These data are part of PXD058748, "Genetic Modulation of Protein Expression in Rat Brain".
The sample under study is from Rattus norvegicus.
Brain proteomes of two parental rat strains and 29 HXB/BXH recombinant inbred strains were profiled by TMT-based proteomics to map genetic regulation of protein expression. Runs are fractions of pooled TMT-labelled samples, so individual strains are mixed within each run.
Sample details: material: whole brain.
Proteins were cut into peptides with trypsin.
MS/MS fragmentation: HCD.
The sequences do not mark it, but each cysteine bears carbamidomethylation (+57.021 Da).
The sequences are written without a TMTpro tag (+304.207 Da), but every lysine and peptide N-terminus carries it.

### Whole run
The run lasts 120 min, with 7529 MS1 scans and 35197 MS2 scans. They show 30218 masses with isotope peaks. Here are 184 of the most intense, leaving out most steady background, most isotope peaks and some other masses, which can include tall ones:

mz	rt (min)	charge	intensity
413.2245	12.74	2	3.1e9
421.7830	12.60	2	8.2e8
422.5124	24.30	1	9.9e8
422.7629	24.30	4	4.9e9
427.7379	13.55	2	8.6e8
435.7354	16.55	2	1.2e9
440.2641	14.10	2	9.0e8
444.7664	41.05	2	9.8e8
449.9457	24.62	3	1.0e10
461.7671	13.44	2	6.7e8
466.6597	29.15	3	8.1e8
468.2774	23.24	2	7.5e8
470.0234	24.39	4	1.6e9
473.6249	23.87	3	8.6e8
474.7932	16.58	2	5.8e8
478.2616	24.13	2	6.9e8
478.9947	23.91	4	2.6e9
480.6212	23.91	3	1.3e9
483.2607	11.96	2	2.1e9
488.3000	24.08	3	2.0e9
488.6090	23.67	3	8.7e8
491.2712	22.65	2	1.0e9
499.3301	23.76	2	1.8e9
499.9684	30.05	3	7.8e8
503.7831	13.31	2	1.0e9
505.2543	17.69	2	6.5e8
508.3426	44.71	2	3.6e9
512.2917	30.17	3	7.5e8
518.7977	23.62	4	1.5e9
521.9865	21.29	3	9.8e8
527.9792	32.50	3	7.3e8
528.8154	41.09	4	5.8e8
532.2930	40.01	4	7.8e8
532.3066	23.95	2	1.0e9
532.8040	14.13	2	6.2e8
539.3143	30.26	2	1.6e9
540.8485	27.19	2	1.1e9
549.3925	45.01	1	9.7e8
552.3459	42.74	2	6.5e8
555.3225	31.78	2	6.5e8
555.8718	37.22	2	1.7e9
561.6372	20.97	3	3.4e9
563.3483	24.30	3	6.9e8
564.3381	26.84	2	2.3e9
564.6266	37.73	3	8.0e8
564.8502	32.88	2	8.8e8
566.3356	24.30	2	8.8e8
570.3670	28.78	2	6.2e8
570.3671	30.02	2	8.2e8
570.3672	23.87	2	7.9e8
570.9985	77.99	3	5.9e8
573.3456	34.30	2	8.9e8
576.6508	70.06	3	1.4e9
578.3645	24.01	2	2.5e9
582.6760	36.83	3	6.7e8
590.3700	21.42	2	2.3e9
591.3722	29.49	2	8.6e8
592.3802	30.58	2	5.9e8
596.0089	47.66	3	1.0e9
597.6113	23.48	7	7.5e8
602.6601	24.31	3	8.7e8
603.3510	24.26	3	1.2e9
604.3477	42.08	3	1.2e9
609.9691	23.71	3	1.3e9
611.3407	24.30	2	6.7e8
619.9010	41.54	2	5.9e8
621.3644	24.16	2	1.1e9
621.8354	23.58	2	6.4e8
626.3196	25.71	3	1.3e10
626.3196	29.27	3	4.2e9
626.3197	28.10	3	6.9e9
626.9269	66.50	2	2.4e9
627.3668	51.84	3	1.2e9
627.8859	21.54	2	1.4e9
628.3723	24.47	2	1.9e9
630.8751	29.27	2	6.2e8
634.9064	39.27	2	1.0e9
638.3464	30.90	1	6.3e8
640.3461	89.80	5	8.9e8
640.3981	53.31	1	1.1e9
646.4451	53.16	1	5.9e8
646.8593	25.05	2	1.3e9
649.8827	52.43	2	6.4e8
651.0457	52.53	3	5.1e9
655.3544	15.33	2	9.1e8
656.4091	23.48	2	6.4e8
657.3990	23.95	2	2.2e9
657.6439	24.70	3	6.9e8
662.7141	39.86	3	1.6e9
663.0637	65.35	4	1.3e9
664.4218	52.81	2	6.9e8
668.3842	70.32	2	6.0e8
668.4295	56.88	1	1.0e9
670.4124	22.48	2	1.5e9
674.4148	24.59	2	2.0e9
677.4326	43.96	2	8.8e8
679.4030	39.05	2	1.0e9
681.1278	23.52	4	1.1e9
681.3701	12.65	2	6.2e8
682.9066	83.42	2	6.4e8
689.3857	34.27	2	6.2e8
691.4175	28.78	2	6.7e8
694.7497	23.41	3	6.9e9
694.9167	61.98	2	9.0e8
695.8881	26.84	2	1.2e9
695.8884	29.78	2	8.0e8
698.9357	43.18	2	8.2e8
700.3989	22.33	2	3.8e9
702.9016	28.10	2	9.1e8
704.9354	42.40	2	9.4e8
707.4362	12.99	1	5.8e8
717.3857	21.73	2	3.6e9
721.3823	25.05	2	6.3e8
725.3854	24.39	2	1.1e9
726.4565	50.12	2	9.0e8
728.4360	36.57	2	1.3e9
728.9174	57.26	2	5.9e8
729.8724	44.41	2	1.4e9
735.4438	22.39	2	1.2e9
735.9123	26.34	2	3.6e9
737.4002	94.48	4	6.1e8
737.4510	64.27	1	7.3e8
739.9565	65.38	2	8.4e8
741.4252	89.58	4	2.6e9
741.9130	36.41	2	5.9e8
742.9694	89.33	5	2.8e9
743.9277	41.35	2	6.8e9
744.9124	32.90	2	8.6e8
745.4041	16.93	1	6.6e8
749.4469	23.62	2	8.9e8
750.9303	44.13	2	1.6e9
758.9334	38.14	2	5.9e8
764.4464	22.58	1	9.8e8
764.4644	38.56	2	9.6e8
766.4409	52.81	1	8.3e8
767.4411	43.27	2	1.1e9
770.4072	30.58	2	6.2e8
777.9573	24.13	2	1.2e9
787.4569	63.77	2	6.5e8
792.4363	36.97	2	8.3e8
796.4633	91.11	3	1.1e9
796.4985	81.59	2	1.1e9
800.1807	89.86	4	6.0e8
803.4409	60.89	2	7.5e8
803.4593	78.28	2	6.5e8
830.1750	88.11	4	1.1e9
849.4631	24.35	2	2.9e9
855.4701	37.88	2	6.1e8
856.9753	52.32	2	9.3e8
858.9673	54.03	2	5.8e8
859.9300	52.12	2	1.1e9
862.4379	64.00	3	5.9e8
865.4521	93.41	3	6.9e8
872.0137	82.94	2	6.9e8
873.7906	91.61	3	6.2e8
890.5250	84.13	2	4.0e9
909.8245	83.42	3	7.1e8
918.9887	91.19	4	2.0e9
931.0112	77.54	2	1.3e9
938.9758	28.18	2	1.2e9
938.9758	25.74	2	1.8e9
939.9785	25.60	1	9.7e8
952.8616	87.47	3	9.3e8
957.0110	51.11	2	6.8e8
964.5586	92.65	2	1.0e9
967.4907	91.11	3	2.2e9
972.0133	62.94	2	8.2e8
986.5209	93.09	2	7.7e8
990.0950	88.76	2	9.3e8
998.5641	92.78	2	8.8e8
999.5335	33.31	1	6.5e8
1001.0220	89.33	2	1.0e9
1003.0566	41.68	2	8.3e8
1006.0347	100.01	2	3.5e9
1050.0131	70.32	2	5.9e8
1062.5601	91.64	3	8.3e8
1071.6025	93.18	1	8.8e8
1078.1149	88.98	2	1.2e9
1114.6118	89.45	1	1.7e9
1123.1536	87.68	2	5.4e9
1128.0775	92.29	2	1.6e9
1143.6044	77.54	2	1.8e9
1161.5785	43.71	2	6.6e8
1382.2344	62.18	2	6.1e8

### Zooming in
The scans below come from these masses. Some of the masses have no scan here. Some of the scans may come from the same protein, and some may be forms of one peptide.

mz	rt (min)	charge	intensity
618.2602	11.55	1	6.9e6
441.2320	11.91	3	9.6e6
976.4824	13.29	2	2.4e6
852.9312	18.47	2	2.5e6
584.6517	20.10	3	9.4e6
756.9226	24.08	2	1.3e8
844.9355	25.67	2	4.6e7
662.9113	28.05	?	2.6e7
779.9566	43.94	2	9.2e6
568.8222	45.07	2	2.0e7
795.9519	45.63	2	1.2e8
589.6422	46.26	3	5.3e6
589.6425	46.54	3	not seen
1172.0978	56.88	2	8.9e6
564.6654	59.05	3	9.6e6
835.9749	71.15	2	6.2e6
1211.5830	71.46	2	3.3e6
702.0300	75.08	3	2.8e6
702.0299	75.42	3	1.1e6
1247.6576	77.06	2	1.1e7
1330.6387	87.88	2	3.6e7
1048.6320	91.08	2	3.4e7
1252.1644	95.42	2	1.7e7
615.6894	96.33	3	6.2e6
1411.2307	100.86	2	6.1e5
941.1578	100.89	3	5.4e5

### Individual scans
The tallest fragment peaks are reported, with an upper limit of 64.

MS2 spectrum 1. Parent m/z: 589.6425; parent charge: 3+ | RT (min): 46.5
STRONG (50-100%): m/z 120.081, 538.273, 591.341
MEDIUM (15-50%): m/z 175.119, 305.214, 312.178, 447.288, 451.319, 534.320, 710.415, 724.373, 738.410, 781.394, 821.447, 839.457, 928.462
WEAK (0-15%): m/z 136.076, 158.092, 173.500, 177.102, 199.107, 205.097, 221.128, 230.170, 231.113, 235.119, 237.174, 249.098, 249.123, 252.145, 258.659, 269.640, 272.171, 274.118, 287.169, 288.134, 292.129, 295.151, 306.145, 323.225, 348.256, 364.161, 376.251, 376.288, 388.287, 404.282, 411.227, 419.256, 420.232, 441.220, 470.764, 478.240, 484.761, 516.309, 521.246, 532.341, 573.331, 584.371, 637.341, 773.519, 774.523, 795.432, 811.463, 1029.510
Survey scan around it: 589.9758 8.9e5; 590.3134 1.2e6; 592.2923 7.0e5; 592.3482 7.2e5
Marked peaks:
- imm F, 120.08
- y_1-NH3, 158.09
- y_1, 175.12
- internal GF-CO, 177.10
- internal GF, 205.10
- internal FT-CO, 221.13
- internal FT-H2O, 231.11
- internal FT, 249.12
- y_4++, 269.64
- internal SGF-H2O, 274.12
- internal GFT-H2O, 288.13
- internal SGF, 292.13
- y_2-NH3, 295.15
- tag ion, 305.21
- internal GFT, 306.15
- y_2, 312.18
- a_1, 348.26
- internal PEH, 364.16
- b_1, 376.25
- y_3, 441.22
- b_2, 447.29
- b_3-H2O, 516.31
- y_4-NH3, 521.25
- b_3, 534.32
- y_4, 538.27
- b_4-H2O, 573.33
- b_4, 591.34
- y_5, 637.34
- a_5, 710.42
- y_6, 724.37
- b_5, 738.41
- y_7, 781.39
- a_6, 811.46
- b_6-H2O, 821.45
- b_6, 839.46
- y_8, 928.46
- y_9, 1029.51
Peptide candidates: {"AASGFTFGSVPEHR": "confident, 99%"}

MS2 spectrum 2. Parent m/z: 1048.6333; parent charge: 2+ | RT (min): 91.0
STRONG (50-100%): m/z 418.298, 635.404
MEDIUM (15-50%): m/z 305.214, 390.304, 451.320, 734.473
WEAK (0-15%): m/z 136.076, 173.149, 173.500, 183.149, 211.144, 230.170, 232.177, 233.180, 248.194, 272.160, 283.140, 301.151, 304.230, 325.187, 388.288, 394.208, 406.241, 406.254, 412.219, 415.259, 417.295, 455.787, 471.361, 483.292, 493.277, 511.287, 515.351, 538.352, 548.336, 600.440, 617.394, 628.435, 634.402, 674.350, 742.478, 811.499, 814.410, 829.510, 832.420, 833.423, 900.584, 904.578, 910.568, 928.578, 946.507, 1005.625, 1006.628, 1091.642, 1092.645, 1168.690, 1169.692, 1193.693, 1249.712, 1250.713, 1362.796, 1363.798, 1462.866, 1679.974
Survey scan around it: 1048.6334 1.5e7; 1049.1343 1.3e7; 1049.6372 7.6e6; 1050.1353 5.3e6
Marked peaks:
- imm Y, 136.08
- internal PI-CO, 183.15
- internal PI, 211.14
- internal TGI, 272.16
- internal NSV-H2O, 283.14
- internal NSV, 301.15
- tag ion, 305.21
- internal PIN, 325.19
- a_1, 390.30
- internal PINS, 412.22
- b_1, 418.30
- y_1, 451.32
- internal PINSV, 511.29
- b_2, 515.35
- y_2, 538.35
- a_3, 600.44
- y_3-H2O, 617.39
- b_3, 628.44
- y_3, 635.40
- internal PINSVY, 674.35
- y_4, 734.47
- b_4, 742.48
- b_5-H2O, 811.50
- b_5, 829.51
- a_6, 900.58
- y_6, 904.58
- b_6-H2O, 910.57
- b_6, 928.58
- y_7, 1005.63
- y_7 isotope, 1006.63
- b_7, 1091.64
- b_7 isotope, 1092.65
- y_8, 1168.69
- y_8 isotope, 1169.69
- b_9, 1249.71
- b_9 isotope, 1250.71
- b_10, 1362.80
Peptide candidates: {"LPINSVYTGIVPSK": "confident, 99%"}

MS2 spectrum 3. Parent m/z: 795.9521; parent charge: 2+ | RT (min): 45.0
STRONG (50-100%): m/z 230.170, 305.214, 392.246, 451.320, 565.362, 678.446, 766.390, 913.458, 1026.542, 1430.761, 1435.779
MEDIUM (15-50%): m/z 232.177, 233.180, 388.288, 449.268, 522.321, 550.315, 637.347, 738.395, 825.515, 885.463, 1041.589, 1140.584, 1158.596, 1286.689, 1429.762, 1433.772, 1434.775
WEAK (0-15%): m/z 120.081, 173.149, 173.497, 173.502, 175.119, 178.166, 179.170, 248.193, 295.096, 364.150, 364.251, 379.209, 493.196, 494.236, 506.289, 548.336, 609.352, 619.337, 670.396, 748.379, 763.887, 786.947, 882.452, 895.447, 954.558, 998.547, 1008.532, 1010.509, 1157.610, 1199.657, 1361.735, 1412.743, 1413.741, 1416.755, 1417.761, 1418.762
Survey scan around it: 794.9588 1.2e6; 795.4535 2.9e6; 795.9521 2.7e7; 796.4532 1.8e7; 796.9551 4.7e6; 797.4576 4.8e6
Marked peaks:
- imm F, 120.08
- tag ion, 305.21
- internal SEF, 364.15
- a_1, 364.25
- b_1, 392.25
- b_2, 449.27
- y_1, 451.32
- a_3, 522.32
- y_2-NH3, 548.34
- b_3, 550.32
- y_2, 565.36
- a_4, 609.35
- b_4-H2O, 619.34
- b_4, 637.35
- y_3, 678.45
- a_5, 738.40
- b_5-H2O, 748.38
- b_5, 766.39
- prec-H2O++, 786.95
- y_4, 825.52
- a_6, 885.46
- b_6-H2O, 895.45
- b_6, 913.46
- y_5, 954.56
- a_7, 998.55
- b_7-H2O, 1008.53
- b_7, 1026.54
- y_6, 1041.59
- b_8, 1140.58
- y_8, 1199.66
Peptide candidates: {"SGTSEFLNK": "confident, 99%"}

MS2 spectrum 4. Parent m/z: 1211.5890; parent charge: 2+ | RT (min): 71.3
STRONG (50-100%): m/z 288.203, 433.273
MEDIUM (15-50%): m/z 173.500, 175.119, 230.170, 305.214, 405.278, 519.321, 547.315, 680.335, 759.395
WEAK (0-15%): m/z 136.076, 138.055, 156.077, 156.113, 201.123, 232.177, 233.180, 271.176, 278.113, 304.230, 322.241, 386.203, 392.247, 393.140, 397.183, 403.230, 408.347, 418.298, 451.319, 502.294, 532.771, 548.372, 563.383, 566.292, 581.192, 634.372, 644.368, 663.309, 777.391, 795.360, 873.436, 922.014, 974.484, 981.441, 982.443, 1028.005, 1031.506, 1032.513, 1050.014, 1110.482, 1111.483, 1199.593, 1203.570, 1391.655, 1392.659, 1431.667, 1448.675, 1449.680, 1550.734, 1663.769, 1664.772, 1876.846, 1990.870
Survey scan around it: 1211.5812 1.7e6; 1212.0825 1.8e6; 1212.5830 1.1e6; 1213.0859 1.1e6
Marked peaks:
- imm Y, 136.08
- y_1, 175.12
- y_2-NH3, 271.18
- internal NY, 278.11
- y_2, 288.20
- tag ion, 305.21
- y_3-NH3, 386.20
- internal DNY, 393.14
- y_3, 403.23
- a_1, 405.28
- b_1, 433.27
- a_2, 519.32
- b_2, 547.32
- y_4, 566.29
- b_3, 644.37
- y_5-NH3, 663.31
- y_5, 680.34
- b_4, 759.40
- y_6, 795.36
- b_5, 873.44
- b_6, 974.48
- y_7, 981.44
- y_7 isotope, 982.44
- b_7, 1031.51
- b_7 isotope, 1032.51
- y_8, 1110.48
- y_8 isotope, 1111.48
- b_9, 1199.59
- y_11, 1391.66
- y_11 isotope, 1392.66
- y_12, 1448.68
- y_14, 1663.77
Peptide candidates: {"QNPDNTGPALEWDNYDLR": "probable, 90%"}

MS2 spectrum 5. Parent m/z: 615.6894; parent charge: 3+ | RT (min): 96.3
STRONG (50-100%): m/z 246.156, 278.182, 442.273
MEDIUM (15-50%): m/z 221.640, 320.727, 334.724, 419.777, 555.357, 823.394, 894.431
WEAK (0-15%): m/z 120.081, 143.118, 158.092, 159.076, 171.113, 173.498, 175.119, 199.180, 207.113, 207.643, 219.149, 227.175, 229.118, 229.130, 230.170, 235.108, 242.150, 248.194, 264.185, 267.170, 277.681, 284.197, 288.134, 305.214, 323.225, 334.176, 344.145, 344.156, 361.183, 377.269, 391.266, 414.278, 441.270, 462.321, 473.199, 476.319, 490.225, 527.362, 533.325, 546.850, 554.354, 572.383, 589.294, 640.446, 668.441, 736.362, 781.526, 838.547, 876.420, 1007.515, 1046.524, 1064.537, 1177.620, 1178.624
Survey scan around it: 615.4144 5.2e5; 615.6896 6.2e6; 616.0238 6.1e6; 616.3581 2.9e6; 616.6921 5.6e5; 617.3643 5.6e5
Marked peaks:
- imm F, 120.08
- internal LG-CO, 143.12
- y_1-NH3, 158.09
- internal AS, 159.08
- internal LG, 171.11
- y_1, 175.12
- internal LL-CO, 199.18
- internal SF-CO, 207.11
- b_1++, 221.64
- internal LL, 227.18
- internal VE, 229.12
- y_2-NH3, 229.13
- internal SF, 235.11
- internal GLA, 242.15
- y_2, 246.16
- b_2++, 278.18
- internal LLG, 284.20
- tag ion, 305.21
- internal SFV, 334.18
- b_3++, 334.72
- internal VED, 344.15
- y_3-NH3, 344.16
- y_3, 361.18
- b_4++, 391.27
- a_1, 414.28
- b_5++, 419.78
- b_1, 442.27
- y_4-NH3, 473.20
- b_6++, 476.32
- y_4, 490.23
- a_2, 527.36
- b_2, 555.36
- y_5, 589.29
- a_3, 640.45
- b_3, 668.44
- y_6, 736.36
- b_4, 781.53
- y_7, 823.39
- b_5, 838.55
- y_8-H2O, 876.42
- y_8, 894.43
- y_9, 1007.52
- y_10-H2O, 1046.52
- y_10, 1064.54
- y_11, 1177.62
- y_11 isotope, 1178.62
Peptide candidates: {"HLLLGLASFVEDAR": "confident, 99%"}

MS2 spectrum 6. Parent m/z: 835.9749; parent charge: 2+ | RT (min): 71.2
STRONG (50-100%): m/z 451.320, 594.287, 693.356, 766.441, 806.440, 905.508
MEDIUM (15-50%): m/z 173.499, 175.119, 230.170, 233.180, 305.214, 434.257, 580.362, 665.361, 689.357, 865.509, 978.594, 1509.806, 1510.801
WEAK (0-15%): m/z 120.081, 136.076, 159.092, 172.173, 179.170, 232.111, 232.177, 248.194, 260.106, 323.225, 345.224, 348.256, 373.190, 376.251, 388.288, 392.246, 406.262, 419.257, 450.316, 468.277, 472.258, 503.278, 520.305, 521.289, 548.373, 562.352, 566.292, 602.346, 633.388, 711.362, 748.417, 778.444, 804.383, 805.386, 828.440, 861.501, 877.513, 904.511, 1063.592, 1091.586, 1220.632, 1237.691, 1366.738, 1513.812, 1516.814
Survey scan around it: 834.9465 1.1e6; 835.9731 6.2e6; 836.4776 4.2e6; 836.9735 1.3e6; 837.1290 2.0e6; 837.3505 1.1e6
Marked peaks:
- imm W, 159.09
- internal CV-CO, 232.11
- internal CV, 260.11
- tag ion, 305.21
- internal CVI, 373.19
- a_1, 406.26
- b_1, 434.26
- y_1, 451.32
- internal CVIV, 472.26
- y_2-H2O, 562.35
- a_2, 566.29
- y_2, 580.36
- b_2, 594.29
- a_3, 665.36
- b_3, 693.36
- y_3, 766.44
- a_4, 778.44
- b_4, 806.44
- y_4, 865.51
- a_5, 877.51
- b_5, 905.51
- y_5, 978.59
- a_6, 1063.59
- b_6, 1091.59
- b_7, 1220.63
- y_7, 1237.69
Peptide candidates: {"ECVIVWEK": "confident, 99%"}

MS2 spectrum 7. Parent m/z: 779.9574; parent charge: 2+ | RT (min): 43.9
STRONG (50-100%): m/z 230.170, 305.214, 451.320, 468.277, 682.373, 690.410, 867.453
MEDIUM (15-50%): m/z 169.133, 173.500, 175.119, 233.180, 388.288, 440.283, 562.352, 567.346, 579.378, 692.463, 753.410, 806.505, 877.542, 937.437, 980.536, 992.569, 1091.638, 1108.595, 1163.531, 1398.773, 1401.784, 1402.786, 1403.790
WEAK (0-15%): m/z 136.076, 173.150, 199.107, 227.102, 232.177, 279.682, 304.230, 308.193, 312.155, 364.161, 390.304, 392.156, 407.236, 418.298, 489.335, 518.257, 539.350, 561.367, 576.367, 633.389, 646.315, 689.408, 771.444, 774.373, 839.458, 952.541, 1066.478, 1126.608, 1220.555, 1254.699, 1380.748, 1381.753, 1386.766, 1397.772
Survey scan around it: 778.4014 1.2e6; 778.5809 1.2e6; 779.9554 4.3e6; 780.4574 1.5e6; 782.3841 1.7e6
Marked peaks:
- imm Y, 136.08
- tag ion, 305.21
- a_1, 440.28
- y_1, 451.32
- b_1, 468.28
- a_2, 539.35
- y_2-H2O, 561.37
- y_2-NH3, 562.35
- b_2, 567.35
- y_2, 579.38
- b_3, 682.37
- y_3, 692.46
- b_4, 753.41
- prec-NH3++, 771.44
- y_4, 806.51
- a_5, 839.46
- b_5, 867.45
- y_5, 877.54
- a_6, 952.54
- b_6, 980.54
- y_6, 992.57
- y_7, 1091.64
- b_7, 1108.60
Peptide candidates: {"YVDANLQK": "confident, 99%"}

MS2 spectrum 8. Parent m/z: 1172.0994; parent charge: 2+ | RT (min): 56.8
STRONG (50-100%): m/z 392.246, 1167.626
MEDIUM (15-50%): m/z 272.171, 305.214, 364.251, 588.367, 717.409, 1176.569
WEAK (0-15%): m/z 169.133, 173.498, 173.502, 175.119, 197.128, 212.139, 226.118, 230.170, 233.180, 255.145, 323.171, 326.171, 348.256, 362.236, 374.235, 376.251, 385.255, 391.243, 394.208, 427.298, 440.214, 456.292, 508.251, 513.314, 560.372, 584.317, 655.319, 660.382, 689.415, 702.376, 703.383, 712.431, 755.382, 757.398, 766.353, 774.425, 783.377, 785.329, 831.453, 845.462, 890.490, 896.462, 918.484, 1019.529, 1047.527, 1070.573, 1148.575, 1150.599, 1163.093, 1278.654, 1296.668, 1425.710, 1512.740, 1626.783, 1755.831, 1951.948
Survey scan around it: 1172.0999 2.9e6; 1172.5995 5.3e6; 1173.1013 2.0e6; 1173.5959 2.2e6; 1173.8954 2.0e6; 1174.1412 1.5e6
Marked peaks:
- internal PV-CO, 169.13
- y_1, 175.12
- internal PV, 197.13
- internal PQ, 226.12
- y_2-NH3, 255.15
- y_2, 272.17
- tag ion, 305.21
- internal PPQ, 323.17
- internal PVE, 326.17
- a_1, 364.25
- y_3, 385.26
- b_1, 392.25
- internal PPQA, 394.21
- internal PVEN, 440.21
- y_4, 456.29
- internal PPQAN, 508.25
- y_5, 513.31
- a_3, 560.37
- y_11++, 584.32
- b_3, 588.37
- internal PPQANF, 655.32
- y_6, 660.38
- a_4, 689.42
- b_4, 717.41
- y_7-NH3, 757.40
- y_7, 774.43
- b_5, 831.45
- y_8, 845.46
- a_6, 890.49
- b_6, 918.48
- a_7, 1019.53
- b_7, 1047.53
- y_10, 1070.57
- a_8, 1148.58
- y_11-NH3, 1150.60
- prec-H2O++, 1163.09
- y_11, 1167.63
- b_8, 1176.57
- y_12-H2O, 1278.65
- y_12, 1296.67
- y_13, 1425.71
- y_14, 1512.74
- y_15, 1626.78
- y_16, 1755.83
- y_18, 1951.95
Peptide candidates: {"SPVENSEEPPQANFGAIPR": "confident, 99%"}

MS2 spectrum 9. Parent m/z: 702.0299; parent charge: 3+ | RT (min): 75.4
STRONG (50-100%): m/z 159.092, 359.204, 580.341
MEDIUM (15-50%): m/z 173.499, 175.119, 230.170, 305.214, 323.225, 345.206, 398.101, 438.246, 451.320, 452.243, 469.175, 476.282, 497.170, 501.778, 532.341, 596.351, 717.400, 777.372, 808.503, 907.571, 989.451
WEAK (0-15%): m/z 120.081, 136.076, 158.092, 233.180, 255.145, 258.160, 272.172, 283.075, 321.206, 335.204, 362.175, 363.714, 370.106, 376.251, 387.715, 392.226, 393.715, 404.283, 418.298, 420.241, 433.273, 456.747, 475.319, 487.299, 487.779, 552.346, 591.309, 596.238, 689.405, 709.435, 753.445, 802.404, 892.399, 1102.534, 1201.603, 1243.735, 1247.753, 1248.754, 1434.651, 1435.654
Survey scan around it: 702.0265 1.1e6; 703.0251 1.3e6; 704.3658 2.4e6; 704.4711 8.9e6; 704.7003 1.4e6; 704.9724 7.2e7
Marked peaks:
- imm F, 120.08
- y_1-NH3, 158.09
- imm W, 159.09
- y_1, 175.12
- tag ion, 305.21
- b_4++, 359.20
- b_1, 376.25
- b_2, 433.27
- b_5++, 452.24
- y_4, 476.28
- b_6++, 501.78
- a_3, 552.35
- b_3, 580.34
- y_5, 591.31
- a_4, 689.41
- b_4, 717.40
- y_7, 777.37
- y_8, 892.40
- y_9, 989.45
- y_10, 1102.53
- y_11, 1201.60
Peptide candidates: {"AGFHWVIPDGEDTTVR": "confident, 99%"}

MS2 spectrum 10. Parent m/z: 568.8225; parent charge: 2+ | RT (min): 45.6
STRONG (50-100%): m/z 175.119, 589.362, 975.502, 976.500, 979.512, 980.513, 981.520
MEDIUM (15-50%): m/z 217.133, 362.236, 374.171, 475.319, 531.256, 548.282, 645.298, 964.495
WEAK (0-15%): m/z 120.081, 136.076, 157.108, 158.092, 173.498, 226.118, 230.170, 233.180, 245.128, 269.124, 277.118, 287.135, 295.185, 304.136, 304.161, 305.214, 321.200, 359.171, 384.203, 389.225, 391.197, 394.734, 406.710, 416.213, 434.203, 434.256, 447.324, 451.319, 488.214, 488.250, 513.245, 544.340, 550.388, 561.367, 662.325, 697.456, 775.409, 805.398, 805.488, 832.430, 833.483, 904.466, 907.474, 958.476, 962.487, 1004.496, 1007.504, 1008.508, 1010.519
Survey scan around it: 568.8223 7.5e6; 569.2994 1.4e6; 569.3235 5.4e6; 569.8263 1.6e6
Marked peaks:
- imm F, 120.08
- y_1-H2O, 157.11
- y_1-NH3, 158.09
- y_1, 175.12
- y_2-NH3, 287.14
- y_2, 304.16
- tag ion, 305.21
- internal NPF, 359.17
- b_1, 362.24
- internal PFE, 374.17
- y_3-NH3, 434.20
- a_2, 447.32
- b_2, 475.32
- internal NPFE, 488.21
- y_4-NH3, 531.26
- y_4, 548.28
- a_3, 561.37
- b_3, 589.36
- y_5-NH3, 645.30
- y_5, 662.33
- y_6, 775.41
- a_5, 805.49
- b_5, 833.48
Peptide candidates: {"GLNPFER": "confident, 98%"}

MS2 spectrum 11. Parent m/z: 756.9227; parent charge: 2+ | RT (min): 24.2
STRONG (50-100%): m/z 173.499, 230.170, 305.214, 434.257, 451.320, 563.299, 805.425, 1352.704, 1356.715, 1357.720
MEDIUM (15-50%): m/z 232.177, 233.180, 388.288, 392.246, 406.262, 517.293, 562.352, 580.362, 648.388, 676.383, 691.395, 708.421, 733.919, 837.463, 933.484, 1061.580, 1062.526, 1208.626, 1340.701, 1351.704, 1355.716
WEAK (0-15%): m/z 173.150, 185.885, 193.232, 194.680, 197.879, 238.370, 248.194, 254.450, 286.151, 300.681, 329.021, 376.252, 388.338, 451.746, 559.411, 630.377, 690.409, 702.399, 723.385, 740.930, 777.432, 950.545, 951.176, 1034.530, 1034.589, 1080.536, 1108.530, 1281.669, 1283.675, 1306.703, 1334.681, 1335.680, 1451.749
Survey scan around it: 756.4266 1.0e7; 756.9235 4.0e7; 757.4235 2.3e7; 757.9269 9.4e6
Marked peaks:
- tag ion, 305.21
- a_1, 406.26
- b_1, 434.26
- y_1, 451.32
- y_2-H2O, 562.35
- b_2, 563.30
- y_2, 580.36
- a_3, 648.39
- b_3, 676.38
- y_3-H2O, 690.41
- y_3-NH3, 691.40
- y_3, 708.42
- a_4, 777.43
- b_4, 805.43
- y_4, 837.46
- b_5, 933.48
- y_5, 950.55
- a_6, 1034.53
- y_6-H2O, 1061.58
- b_6, 1062.53
Peptide candidates: {"EELEQEK": "possible, 40%", "ELEEQEK": "unlikely, 30%", "none of these": "unlikely, 30%"}
These differ by one swap of neighbours.

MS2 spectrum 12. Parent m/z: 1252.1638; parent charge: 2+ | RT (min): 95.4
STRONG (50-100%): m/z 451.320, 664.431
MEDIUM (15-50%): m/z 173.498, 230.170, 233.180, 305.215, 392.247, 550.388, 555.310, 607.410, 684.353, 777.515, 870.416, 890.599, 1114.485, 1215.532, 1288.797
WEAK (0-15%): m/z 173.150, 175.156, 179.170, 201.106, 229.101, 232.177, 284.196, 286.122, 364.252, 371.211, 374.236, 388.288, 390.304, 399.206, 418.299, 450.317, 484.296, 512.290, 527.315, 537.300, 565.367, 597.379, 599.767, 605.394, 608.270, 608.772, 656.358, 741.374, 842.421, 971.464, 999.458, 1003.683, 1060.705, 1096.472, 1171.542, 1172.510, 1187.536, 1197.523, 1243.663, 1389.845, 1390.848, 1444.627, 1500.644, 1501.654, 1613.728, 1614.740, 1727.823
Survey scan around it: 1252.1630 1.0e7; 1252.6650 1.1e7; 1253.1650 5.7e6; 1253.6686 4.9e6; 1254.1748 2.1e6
Marked peaks:
- internal PM-CO, 201.11
- internal PM, 229.10
- internal GLL, 284.20
- internal PMG, 286.12
- tag ion, 305.22
- a_1, 364.25
- b_1, 392.25
- internal PMGL, 399.21
- y_1, 451.32
- internal PMGLL, 512.29
- a_2, 527.32
- b_2-H2O, 537.30
- y_2, 550.39
- b_2, 555.31
- y_3, 607.41
- a_3, 656.36
- y_4, 664.43
- b_3, 684.35
- b_4, 741.37
- y_5, 777.52
- a_5, 842.42
- b_5, 870.42
- y_6, 890.60
- a_6, 971.46
- b_6, 999.46
- y_7, 1003.68
- y_8, 1060.71
- b_7-H2O, 1096.47
- b_7, 1114.49
- a_8, 1187.54
- b_8-H2O, 1197.52
- b_8, 1215.53
- prec-NH3++, 1243.66
- y_10, 1288.80
- y_11, 1389.85
- y_11 isotope, 1390.85
- b_11, 1500.64
- b_12, 1613.73
- b_12 isotope, 1614.74
Peptide candidates: {"SYEGEEDTPMGLLLGGVK": "confident, 99%"}

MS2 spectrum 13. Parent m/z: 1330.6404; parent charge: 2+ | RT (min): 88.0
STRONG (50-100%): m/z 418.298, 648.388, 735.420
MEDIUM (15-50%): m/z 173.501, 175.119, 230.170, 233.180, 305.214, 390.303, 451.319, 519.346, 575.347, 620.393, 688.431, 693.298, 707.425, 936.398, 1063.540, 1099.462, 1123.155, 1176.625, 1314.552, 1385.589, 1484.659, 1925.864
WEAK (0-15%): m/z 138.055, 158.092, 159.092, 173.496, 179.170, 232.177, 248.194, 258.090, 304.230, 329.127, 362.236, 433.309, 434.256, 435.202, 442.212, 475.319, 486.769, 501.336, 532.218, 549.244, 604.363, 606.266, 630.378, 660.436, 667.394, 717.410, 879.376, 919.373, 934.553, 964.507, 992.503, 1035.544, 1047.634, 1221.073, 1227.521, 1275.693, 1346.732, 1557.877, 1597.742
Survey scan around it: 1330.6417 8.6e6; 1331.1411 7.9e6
Marked peaks:
- y_1-NH3, 158.09
- imm W, 159.09
- y_1, 175.12
- internal PC, 258.09
- tag ion, 305.21
- internal PCA, 329.13
- a_1, 390.30
- b_1, 418.30
- y_3, 435.20
- internal PCAL, 442.21
- b_2-H2O, 501.34
- b_2, 519.35
- y_4-NH3, 532.22
- y_4, 549.24
- y_5, 606.27
- a_3, 620.39
- b_3-H2O, 630.38
- b_3, 648.39
- y_6, 693.30
- a_4, 707.43
- b_4-H2O, 717.41
- b_4, 735.42
- y_7, 879.38
- y_8-NH3, 919.37
- y_8, 936.40
- a_6, 964.51
- b_6, 992.50
- a_7, 1035.54
- b_7, 1063.54
- y_9, 1099.46
- b_8, 1176.63
- y_10, 1227.52
- b_9, 1275.69
- y_11, 1314.55
- b_10, 1346.73
- y_12, 1385.59
- y_13, 1484.66
- y_14, 1597.74
- y_17, 1925.86
Peptide candidates: {"LTESPCALVASQYGWSGNMER": "confident, 99%"}

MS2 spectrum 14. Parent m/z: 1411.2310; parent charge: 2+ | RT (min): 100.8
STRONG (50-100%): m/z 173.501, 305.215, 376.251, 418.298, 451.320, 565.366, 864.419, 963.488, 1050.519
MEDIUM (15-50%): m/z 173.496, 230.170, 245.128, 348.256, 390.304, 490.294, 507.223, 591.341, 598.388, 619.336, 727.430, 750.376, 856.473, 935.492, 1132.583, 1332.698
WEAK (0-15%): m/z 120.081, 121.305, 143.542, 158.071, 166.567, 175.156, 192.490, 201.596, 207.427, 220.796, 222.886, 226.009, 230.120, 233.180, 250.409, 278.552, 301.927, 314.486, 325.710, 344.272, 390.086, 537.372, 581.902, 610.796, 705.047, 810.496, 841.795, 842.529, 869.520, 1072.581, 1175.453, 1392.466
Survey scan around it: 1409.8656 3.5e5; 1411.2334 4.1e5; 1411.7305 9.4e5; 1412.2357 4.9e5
Marked peaks:
- imm F, 120.08
- tag ion, 305.22
- a_1, 348.26
- b_1, 376.25
- y_1, 451.32
- b_2, 490.29
- a_3, 591.34
- y_2, 598.39
- b_3, 619.34
- y_3, 727.43
- b_4, 750.38
- y_4, 856.47
- b_5, 864.42
- a_6, 935.49
- b_6, 963.49
- b_7, 1050.52
- y_6, 1132.58
- y_8, 1332.70
Peptide candidates: {"ANEMNVSPASLASLFEEEFK": "confident, 99%"}

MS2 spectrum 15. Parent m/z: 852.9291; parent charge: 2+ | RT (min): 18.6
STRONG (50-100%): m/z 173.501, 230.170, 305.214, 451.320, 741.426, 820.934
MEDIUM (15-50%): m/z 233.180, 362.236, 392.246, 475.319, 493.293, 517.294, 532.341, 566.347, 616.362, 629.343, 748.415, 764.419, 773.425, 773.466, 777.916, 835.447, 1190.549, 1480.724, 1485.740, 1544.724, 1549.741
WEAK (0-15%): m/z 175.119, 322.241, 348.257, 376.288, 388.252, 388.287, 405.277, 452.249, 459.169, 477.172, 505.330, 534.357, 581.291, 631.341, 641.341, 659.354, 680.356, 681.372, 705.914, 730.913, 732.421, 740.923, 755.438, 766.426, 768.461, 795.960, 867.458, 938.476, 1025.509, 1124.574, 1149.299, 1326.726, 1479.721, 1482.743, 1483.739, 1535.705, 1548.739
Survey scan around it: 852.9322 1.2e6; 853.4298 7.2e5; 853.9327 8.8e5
Marked peaks:
- tag ion, 305.21
- y_1, 451.32
- b_1, 452.25
- b_2-CH4SO, 517.29
- y_2, 566.35
- b_2, 581.29
- b_3-CH4SO, 616.36
- b_3, 680.36
- y_3, 681.37
- prec-CH4SO++, 820.93
- y_5, 938.48
- y_6, 1025.51
- y_7, 1124.57
- b_8-CH4SO, 1190.55
Peptide candidates: {"M[Oxidation]EVSQEDDK": "probable, 90%"}

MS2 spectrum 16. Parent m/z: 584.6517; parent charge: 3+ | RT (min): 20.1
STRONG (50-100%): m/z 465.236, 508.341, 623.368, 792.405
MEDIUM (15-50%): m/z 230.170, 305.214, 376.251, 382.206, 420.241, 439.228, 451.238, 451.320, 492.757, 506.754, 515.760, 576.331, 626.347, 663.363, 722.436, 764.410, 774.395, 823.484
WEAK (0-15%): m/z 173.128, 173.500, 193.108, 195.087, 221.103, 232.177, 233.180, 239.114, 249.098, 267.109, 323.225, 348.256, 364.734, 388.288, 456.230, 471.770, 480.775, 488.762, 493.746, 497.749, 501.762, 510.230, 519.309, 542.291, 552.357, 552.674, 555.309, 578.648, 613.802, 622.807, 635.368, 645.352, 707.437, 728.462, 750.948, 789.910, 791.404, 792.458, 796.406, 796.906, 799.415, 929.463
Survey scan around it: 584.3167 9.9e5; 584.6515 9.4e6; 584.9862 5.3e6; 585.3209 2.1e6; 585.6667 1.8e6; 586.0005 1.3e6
Marked peaks:
- internal HT-H2O, 221.10
- internal HT, 239.11
- internal EH-H2O, 249.10
- internal EH, 267.11
- tag ion, 305.21
- b_1, 420.24
- y_1, 451.32
- b_6-H2O++, 456.23
- b_6++, 465.24
- y_6-H2O++, 471.77
- y_6++, 480.78
- b_7-H2O++, 506.75
- y_2, 508.34
- b_7++, 515.76
- b_2, 519.31
- b_3, 576.33
- prec-H2O+++, 578.65
- b_9-H2O++, 613.80
- b_9++, 622.81
- y_3, 623.37
- a_4, 635.37
- b_4-H2O, 645.35
- b_4, 663.36
- y_4, 722.44
- a_5, 764.41
- b_5-H2O, 774.40
- b_5, 792.41
- y_5, 823.48
- b_6, 929.46
Peptide candidates: {"DVGSEHTVDGK": "confident, 99%"}

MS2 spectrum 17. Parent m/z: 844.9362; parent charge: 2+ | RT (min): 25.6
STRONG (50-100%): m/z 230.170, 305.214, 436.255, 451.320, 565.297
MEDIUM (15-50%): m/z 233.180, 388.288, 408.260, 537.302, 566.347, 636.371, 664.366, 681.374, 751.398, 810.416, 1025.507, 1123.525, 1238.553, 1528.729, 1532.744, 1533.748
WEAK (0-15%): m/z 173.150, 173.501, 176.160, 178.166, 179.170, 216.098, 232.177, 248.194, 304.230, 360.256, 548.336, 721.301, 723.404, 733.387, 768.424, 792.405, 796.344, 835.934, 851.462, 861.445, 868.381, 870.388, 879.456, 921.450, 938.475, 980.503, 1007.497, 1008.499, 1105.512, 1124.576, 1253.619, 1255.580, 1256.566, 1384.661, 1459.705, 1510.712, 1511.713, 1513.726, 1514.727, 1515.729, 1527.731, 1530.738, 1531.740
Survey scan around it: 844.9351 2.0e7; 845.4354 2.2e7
Relative to scan 15, this peptide measures about 15.99 Da lighter. The peaks in common include scan 15's y_1, y_2, y_3, y_5, y_6 and y_7. Shifted by that mass: that scan's b_1 to 436.26, b_2 to 565.30, b_3 to 664.37.
Marked peaks:
- internal SQ, 216.10
- tag ion, 305.21
- a_1, 408.26
- b_1, 436.26
- y_1, 451.32
- a_2, 537.30
- y_2-H2O, 548.34
- b_2, 565.30
- y_2, 566.35
- a_3, 636.37
- b_3, 664.37
- y_3, 681.37
- a_4, 723.40
- b_4-H2O, 733.39
- b_4, 751.40
- y_4-H2O, 792.41
- y_4, 810.42
- prec-H2O++, 835.93
- a_5, 851.46
- b_5-H2O, 861.45
- b_5, 879.46
- y_5-NH3, 921.45
- y_5, 938.48
- a_6, 980.50
- y_6-H2O, 1007.50
- b_6, 1008.50
- y_6, 1025.51
- b_7-H2O, 1105.51
- b_7, 1123.53
- y_7, 1124.58
- b_8, 1238.55
- y_8, 1253.62
Peptide candidates: {"MEVSQEDDK": "confident, 99%"}

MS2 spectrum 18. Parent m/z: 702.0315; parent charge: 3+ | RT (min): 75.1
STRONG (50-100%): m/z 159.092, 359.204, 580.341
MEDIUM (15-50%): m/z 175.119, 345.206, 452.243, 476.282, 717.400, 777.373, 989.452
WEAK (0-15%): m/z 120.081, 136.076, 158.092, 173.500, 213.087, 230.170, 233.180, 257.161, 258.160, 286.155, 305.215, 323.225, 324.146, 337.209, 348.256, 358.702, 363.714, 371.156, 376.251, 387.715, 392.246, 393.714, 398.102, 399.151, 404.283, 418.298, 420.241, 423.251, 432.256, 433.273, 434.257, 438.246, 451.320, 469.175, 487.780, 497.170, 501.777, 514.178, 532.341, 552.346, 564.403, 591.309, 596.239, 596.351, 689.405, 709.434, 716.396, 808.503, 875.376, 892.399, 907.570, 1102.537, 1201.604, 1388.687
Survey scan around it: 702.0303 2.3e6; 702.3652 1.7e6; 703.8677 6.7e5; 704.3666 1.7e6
Same precursor as scan 9 and at about the same time. The peaks in common include that scan's y_1, y_4, y_5, y_7, y_8, y_9, y_10 and y_11.
Marked peaks:
- imm F, 120.08
- y_1-NH3, 158.09
- imm W, 159.09
- y_1, 175.12
- internal PD, 213.09
- y_2-NH3, 257.16
- internal WV-CO, 258.16
- internal WV, 286.16
- tag ion, 305.22
- internal HW, 324.15
- a_1, 348.26
- b_4++, 359.20
- b_1, 376.25
- internal PDGE, 399.15
- b_2, 433.27
- b_5++, 452.24
- y_4, 476.28
- b_6++, 501.78
- internal PDGED, 514.18
- a_3, 552.35
- b_3, 580.34
- y_5, 591.31
- a_4, 689.41
- b_4, 717.40
- y_7, 777.37
- y_8-NH3, 875.38
- y_8, 892.40
- y_9, 989.45
- y_10, 1102.54
- y_11, 1201.60
Peptide candidates: {"AGFHWVIPDGEDTTVR": "confident, 99%"}

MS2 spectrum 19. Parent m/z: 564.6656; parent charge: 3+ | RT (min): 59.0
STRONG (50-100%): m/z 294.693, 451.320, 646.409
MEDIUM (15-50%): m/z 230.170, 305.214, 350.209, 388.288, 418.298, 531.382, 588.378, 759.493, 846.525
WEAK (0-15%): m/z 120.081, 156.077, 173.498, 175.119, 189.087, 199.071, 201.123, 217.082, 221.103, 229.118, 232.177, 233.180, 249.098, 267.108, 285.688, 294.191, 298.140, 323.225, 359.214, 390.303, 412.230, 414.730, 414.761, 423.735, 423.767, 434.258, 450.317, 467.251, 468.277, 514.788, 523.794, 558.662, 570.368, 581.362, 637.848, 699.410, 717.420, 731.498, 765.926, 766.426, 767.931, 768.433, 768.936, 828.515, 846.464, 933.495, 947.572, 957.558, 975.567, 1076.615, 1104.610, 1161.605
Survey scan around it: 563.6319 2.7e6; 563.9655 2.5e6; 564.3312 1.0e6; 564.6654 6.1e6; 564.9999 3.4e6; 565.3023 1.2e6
Marked peaks:
- internal SE-CO, 189.09
- internal SE-H2O, 199.07
- internal LS, 201.12
- internal SE, 217.08
- internal LD, 229.12
- internal EH-H2O, 249.10
- internal EH, 267.11
- y_2++, 294.69
- tag ion, 305.21
- y_3-H2O++, 350.21
- y_3++, 359.21
- a_1, 390.30
- y_4-H2O++, 414.73
- b_1, 418.30
- y_4++, 423.74
- y_1, 451.32
- y_5++, 467.25
- y_6-H2O++, 514.79
- y_6++, 523.79
- b_2, 531.38
- prec-H2O+++, 558.66
- y_2-H2O, 570.37
- y_2, 588.38
- y_8++, 637.85
- b_3, 646.41
- y_3-H2O, 699.41
- y_3, 717.42
- a_4, 731.50
- b_4, 759.49
- b_5-H2O, 828.52
- y_4, 846.46
- b_5, 846.53
- y_5, 933.50
- a_6, 947.57
- b_6-H2O, 957.56
- b_6, 975.57
- a_7, 1076.62
- b_7, 1104.61
- y_7, 1161.61
Peptide candidates: {"LLDLSEEHK": "confident, 99%"}

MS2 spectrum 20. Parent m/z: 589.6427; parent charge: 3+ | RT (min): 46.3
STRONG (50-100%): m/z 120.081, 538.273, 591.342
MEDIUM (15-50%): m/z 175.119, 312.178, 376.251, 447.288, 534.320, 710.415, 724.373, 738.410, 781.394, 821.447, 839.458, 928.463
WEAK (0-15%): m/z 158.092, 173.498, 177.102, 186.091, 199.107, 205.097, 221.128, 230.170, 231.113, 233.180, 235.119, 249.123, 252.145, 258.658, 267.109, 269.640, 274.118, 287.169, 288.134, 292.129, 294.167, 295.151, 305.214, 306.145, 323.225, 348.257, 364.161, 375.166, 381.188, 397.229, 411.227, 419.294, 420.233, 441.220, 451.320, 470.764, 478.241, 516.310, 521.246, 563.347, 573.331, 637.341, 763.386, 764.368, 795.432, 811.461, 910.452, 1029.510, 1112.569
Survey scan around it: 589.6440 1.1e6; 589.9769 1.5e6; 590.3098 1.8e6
The same precursor as scan 1 and at about the same time. Recurring here: scan 1's y_3, y_4, y_4++, y_5, y_6, y_7, y_8 and y_9.
Marked peaks:
- imm F, 120.08
- y_1-NH3, 158.09
- y_1, 175.12
- internal GF-CO, 177.10
- internal GF, 205.10
- internal FT-CO, 221.13
- internal FT-H2O, 231.11
- internal FT, 249.12
- internal EH, 267.11
- y_4++, 269.64
- internal SGF-H2O, 274.12
- internal GFT-H2O, 288.13
- internal SGF, 292.13
- y_2-H2O, 294.17
- y_2-NH3, 295.15
- tag ion, 305.21
- internal GFT, 306.15
- y_2, 312.18
- a_1, 348.26
- internal PEH, 364.16
- b_1, 376.25
- a_2, 419.29
- y_3, 441.22
- b_2, 447.29
- b_3-H2O, 516.31
- y_4-NH3, 521.25
- b_3, 534.32
- y_4, 538.27
- a_4, 563.35
- b_4-H2O, 573.33
- b_4, 591.34
- y_5, 637.34
- a_5, 710.42
- y_6, 724.37
- b_5, 738.41
- y_7-H2O, 763.39
- y_7-NH3, 764.37
- y_7, 781.39
- a_6, 811.46
- b_6-H2O, 821.45
- b_6, 839.46
- y_8-H2O, 910.45
- y_8, 928.46
- y_9, 1029.51
- b_9-H2O, 1112.57
Peptide candidates: {"AASGFTFGSVPEHR": "confident, 99%"}

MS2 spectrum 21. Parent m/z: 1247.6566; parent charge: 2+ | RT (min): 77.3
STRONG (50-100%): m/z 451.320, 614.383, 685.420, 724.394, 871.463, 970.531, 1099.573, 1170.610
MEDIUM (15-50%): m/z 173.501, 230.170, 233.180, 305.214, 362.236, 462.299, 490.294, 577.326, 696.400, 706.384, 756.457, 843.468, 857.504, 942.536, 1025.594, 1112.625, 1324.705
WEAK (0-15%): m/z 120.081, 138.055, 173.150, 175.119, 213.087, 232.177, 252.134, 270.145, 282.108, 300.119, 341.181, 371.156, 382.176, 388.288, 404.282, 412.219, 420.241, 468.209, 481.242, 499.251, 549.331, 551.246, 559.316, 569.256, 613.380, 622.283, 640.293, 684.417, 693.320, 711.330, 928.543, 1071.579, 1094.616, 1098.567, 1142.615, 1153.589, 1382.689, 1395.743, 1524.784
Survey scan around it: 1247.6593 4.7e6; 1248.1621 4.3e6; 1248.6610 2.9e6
Marked peaks:
- imm F, 120.08
- internal PD, 213.09
- internal PAT-H2O, 252.13
- internal PAT, 270.15
- internal PDS-H2O, 282.11
- internal PDS, 300.12
- tag ion, 305.21
- internal PATA, 341.18
- b_1, 362.24
- internal APDS, 371.16
- internal SFF, 382.18
- internal PATAA, 412.22
- y_1, 451.32
- a_2, 462.30
- internal PDSPA, 468.21
- internal SFFV, 481.24
- b_2, 490.29
- a_3, 549.33
- b_3-H2O, 559.32
- internal PDSPAT, 569.26
- b_3, 577.33
- y_2, 614.38
- y_3, 685.42
- a_4, 696.40
- b_4-H2O, 706.38
- b_4, 724.39
- y_4, 756.46
- a_5, 843.47
- y_5, 857.50
- b_5, 871.46
- y_6, 928.54
- a_6, 942.54
- b_6, 970.53
- y_7, 1025.59
- a_7, 1071.58
- y_8-H2O, 1094.62
- b_7, 1099.57
- y_8, 1112.63
- a_8, 1142.62
- b_8-NH3, 1153.59
- b_8, 1170.61
- y_10, 1324.71
- b_10, 1382.69
- y_11, 1395.74
- y_12, 1524.78
Peptide candidates: {"GQSFFVEAPDSPATAAYK": "confident, 99%"}

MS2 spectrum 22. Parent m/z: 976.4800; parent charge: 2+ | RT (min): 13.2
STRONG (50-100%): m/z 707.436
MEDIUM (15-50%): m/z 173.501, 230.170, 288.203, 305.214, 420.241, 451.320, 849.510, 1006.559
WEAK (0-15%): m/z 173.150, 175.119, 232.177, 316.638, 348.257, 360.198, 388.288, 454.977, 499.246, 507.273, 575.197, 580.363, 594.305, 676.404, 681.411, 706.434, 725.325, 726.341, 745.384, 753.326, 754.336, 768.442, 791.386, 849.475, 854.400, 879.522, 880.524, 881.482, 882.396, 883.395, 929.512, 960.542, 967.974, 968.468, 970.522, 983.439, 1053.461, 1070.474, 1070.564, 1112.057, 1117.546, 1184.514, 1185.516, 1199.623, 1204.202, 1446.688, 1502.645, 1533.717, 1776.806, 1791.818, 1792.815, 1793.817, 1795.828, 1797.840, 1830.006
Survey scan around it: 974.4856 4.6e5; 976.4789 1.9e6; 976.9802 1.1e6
Marked peaks:
- tag ion, 305.21
- b_1, 420.24
- y_1, 451.32
- b_2, 507.27
- y_2, 580.36
- b_3, 594.31
- y_3, 681.41
- a_4, 726.34
- b_4, 754.34
- y_4, 768.44
- a_5, 854.40
- b_5, 882.40
- b_5 isotope, 883.40
- prec-NH3++, 967.97
- prec-NH3++ isotope, 968.47
- b_6, 983.44
- b_7, 1070.47
- y_7, 1070.56
- b_8, 1184.51
- b_8 isotope, 1185.52
Peptide candidates: {"DSSCQTSNSTEK": "confident, 99%"}

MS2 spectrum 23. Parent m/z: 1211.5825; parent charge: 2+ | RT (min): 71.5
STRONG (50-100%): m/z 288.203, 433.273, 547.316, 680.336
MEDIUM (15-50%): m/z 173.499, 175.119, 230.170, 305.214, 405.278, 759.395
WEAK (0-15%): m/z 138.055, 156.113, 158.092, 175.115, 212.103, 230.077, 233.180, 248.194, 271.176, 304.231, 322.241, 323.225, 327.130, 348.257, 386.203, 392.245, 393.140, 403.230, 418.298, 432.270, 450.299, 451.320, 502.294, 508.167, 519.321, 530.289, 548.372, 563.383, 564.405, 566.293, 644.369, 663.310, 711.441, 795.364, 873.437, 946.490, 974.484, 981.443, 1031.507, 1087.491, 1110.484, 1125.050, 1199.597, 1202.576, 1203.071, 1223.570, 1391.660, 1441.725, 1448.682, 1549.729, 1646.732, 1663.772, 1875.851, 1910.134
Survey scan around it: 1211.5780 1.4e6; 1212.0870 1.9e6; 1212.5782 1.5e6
Same precursor as scan 4 and at about the same time. Shared peaks include scan 4's y_4, y_5, y_6, y_7, y_8, y_11, y_12 and y_14.
Marked peaks:
- y_1-NH3, 158.09
- y_1, 175.12
- internal NP, 212.10
- internal DN, 230.08
- y_2-NH3, 271.18
- y_2, 288.20
- tag ion, 305.21
- internal NPD, 327.13
- y_3-NH3, 386.20
- internal DNY, 393.14
- y_3, 403.23
- a_1, 405.28
- b_1, 433.27
- internal DNYD, 508.17
- a_2, 519.32
- b_2-NH3, 530.29
- b_2, 547.32
- y_4, 566.29
- b_3, 644.37
- y_5-NH3, 663.31
- y_5, 680.34
- b_4, 759.40
- y_6, 795.36
- b_5, 873.44
- a_6, 946.49
- b_6, 974.48
- y_7, 981.44
- b_7, 1031.51
- y_8, 1110.48
- b_9, 1199.60
- prec-H2O++, 1202.58
- prec-NH3++, 1203.07
- y_9, 1223.57
- y_11, 1391.66
- b_11, 1441.73
- y_12, 1448.68
- y_13, 1549.73
- y_14-NH3, 1646.73
- y_14, 1663.77
- y_16, 1875.85
Peptide candidates: {"QNPDNTGPALEWDNYDLR": "confident, 99%"}

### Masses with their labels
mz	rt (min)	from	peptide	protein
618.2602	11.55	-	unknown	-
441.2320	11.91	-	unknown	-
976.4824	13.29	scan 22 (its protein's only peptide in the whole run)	DSSCQTSNSTEK	Bcas1 (rests on one peptide)
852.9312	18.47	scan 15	M[Oxidation]EVSQEDDK	Cit
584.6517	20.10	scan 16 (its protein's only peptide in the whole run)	DVGSEHTVDGK	Car7 (rests on one peptide)
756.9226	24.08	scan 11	EELEQEK (only a guess)	-
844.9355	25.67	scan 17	MEVSQEDDK	Cit
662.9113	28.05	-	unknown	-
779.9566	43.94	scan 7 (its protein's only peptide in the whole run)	YVDANLQK	Morf4l1 (rests on one peptide)
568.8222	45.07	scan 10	GLNPFER	Grid2
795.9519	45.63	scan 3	SGTSEFLNK	Hsp90b1
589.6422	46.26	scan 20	AASGFTFGSVPEHR	Grid2
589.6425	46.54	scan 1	AASGFTFGSVPEHR	Grid2
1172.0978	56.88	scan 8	SPVENSEEPPQANFGAIPR	Mavs
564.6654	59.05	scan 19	LLDLSEEHK	Commd2
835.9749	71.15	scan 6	ECVIVWEK	Ranbp2
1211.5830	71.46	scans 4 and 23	QNPDNTGPALEWDNYDLR	Ranbp2
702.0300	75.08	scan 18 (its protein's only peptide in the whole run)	AGFHWVIPDGEDTTVR	Dnase1l1 (rests on one peptide)
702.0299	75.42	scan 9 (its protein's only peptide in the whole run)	AGFHWVIPDGEDTTVR	Dnase1l1 (rests on one peptide)
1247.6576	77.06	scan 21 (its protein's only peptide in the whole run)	GQSFFVEAPDSPATAAYK	Nubp1 (rests on one peptide)
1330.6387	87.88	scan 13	LTESPCALVASQYGWSGNMER	Hsp90b1
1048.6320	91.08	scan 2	LPINSVYTGIVPSK	Mavs
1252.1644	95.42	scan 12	SYEGEEDTPMGLLLGGVK	Usp47
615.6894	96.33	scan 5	HLLLGLASFVEDAR	Cars2
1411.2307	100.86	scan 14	ANEMNVSPASLASLFEEEFK	Cars2
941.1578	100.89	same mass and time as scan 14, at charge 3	ANEMNVSPASLASLFEEEFK	Cars2

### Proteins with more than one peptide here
- Scans 1, 10 and 20: 2 peptides of Glutamate receptor ionotropic, delta-2 (Grid2, Q63226). These scans cover residues 695-701 and 948-961 of its 1007 residues.
- Scans 2 and 8: 2 peptides of Mitochondrial antiviral-signaling protein (Mavs, Q66HG9). These scans cover residues 152-170 and 329-342 of its 507 residues.
- Scans 3 and 13: 2 peptides of Endoplasmin (Hsp90b1, Q66HD0). These scans cover residues 169-177 and 640-660 of its 804 residues.
- Scans 4, 6 and 23: 2 peptides of E3 SUMO-protein ligase RanBP2 (Ranbp2, A0A8I5YC36). These scans cover residues 2088-2105 and 2605-2612 of its 3114 residues.
- Scans 5 and 14: 2 peptides of cysteine--tRNA ligase (Cars2, A0A8I5ZXZ9). These scans cover residues 188-207 and 424-437 of its 626 residues.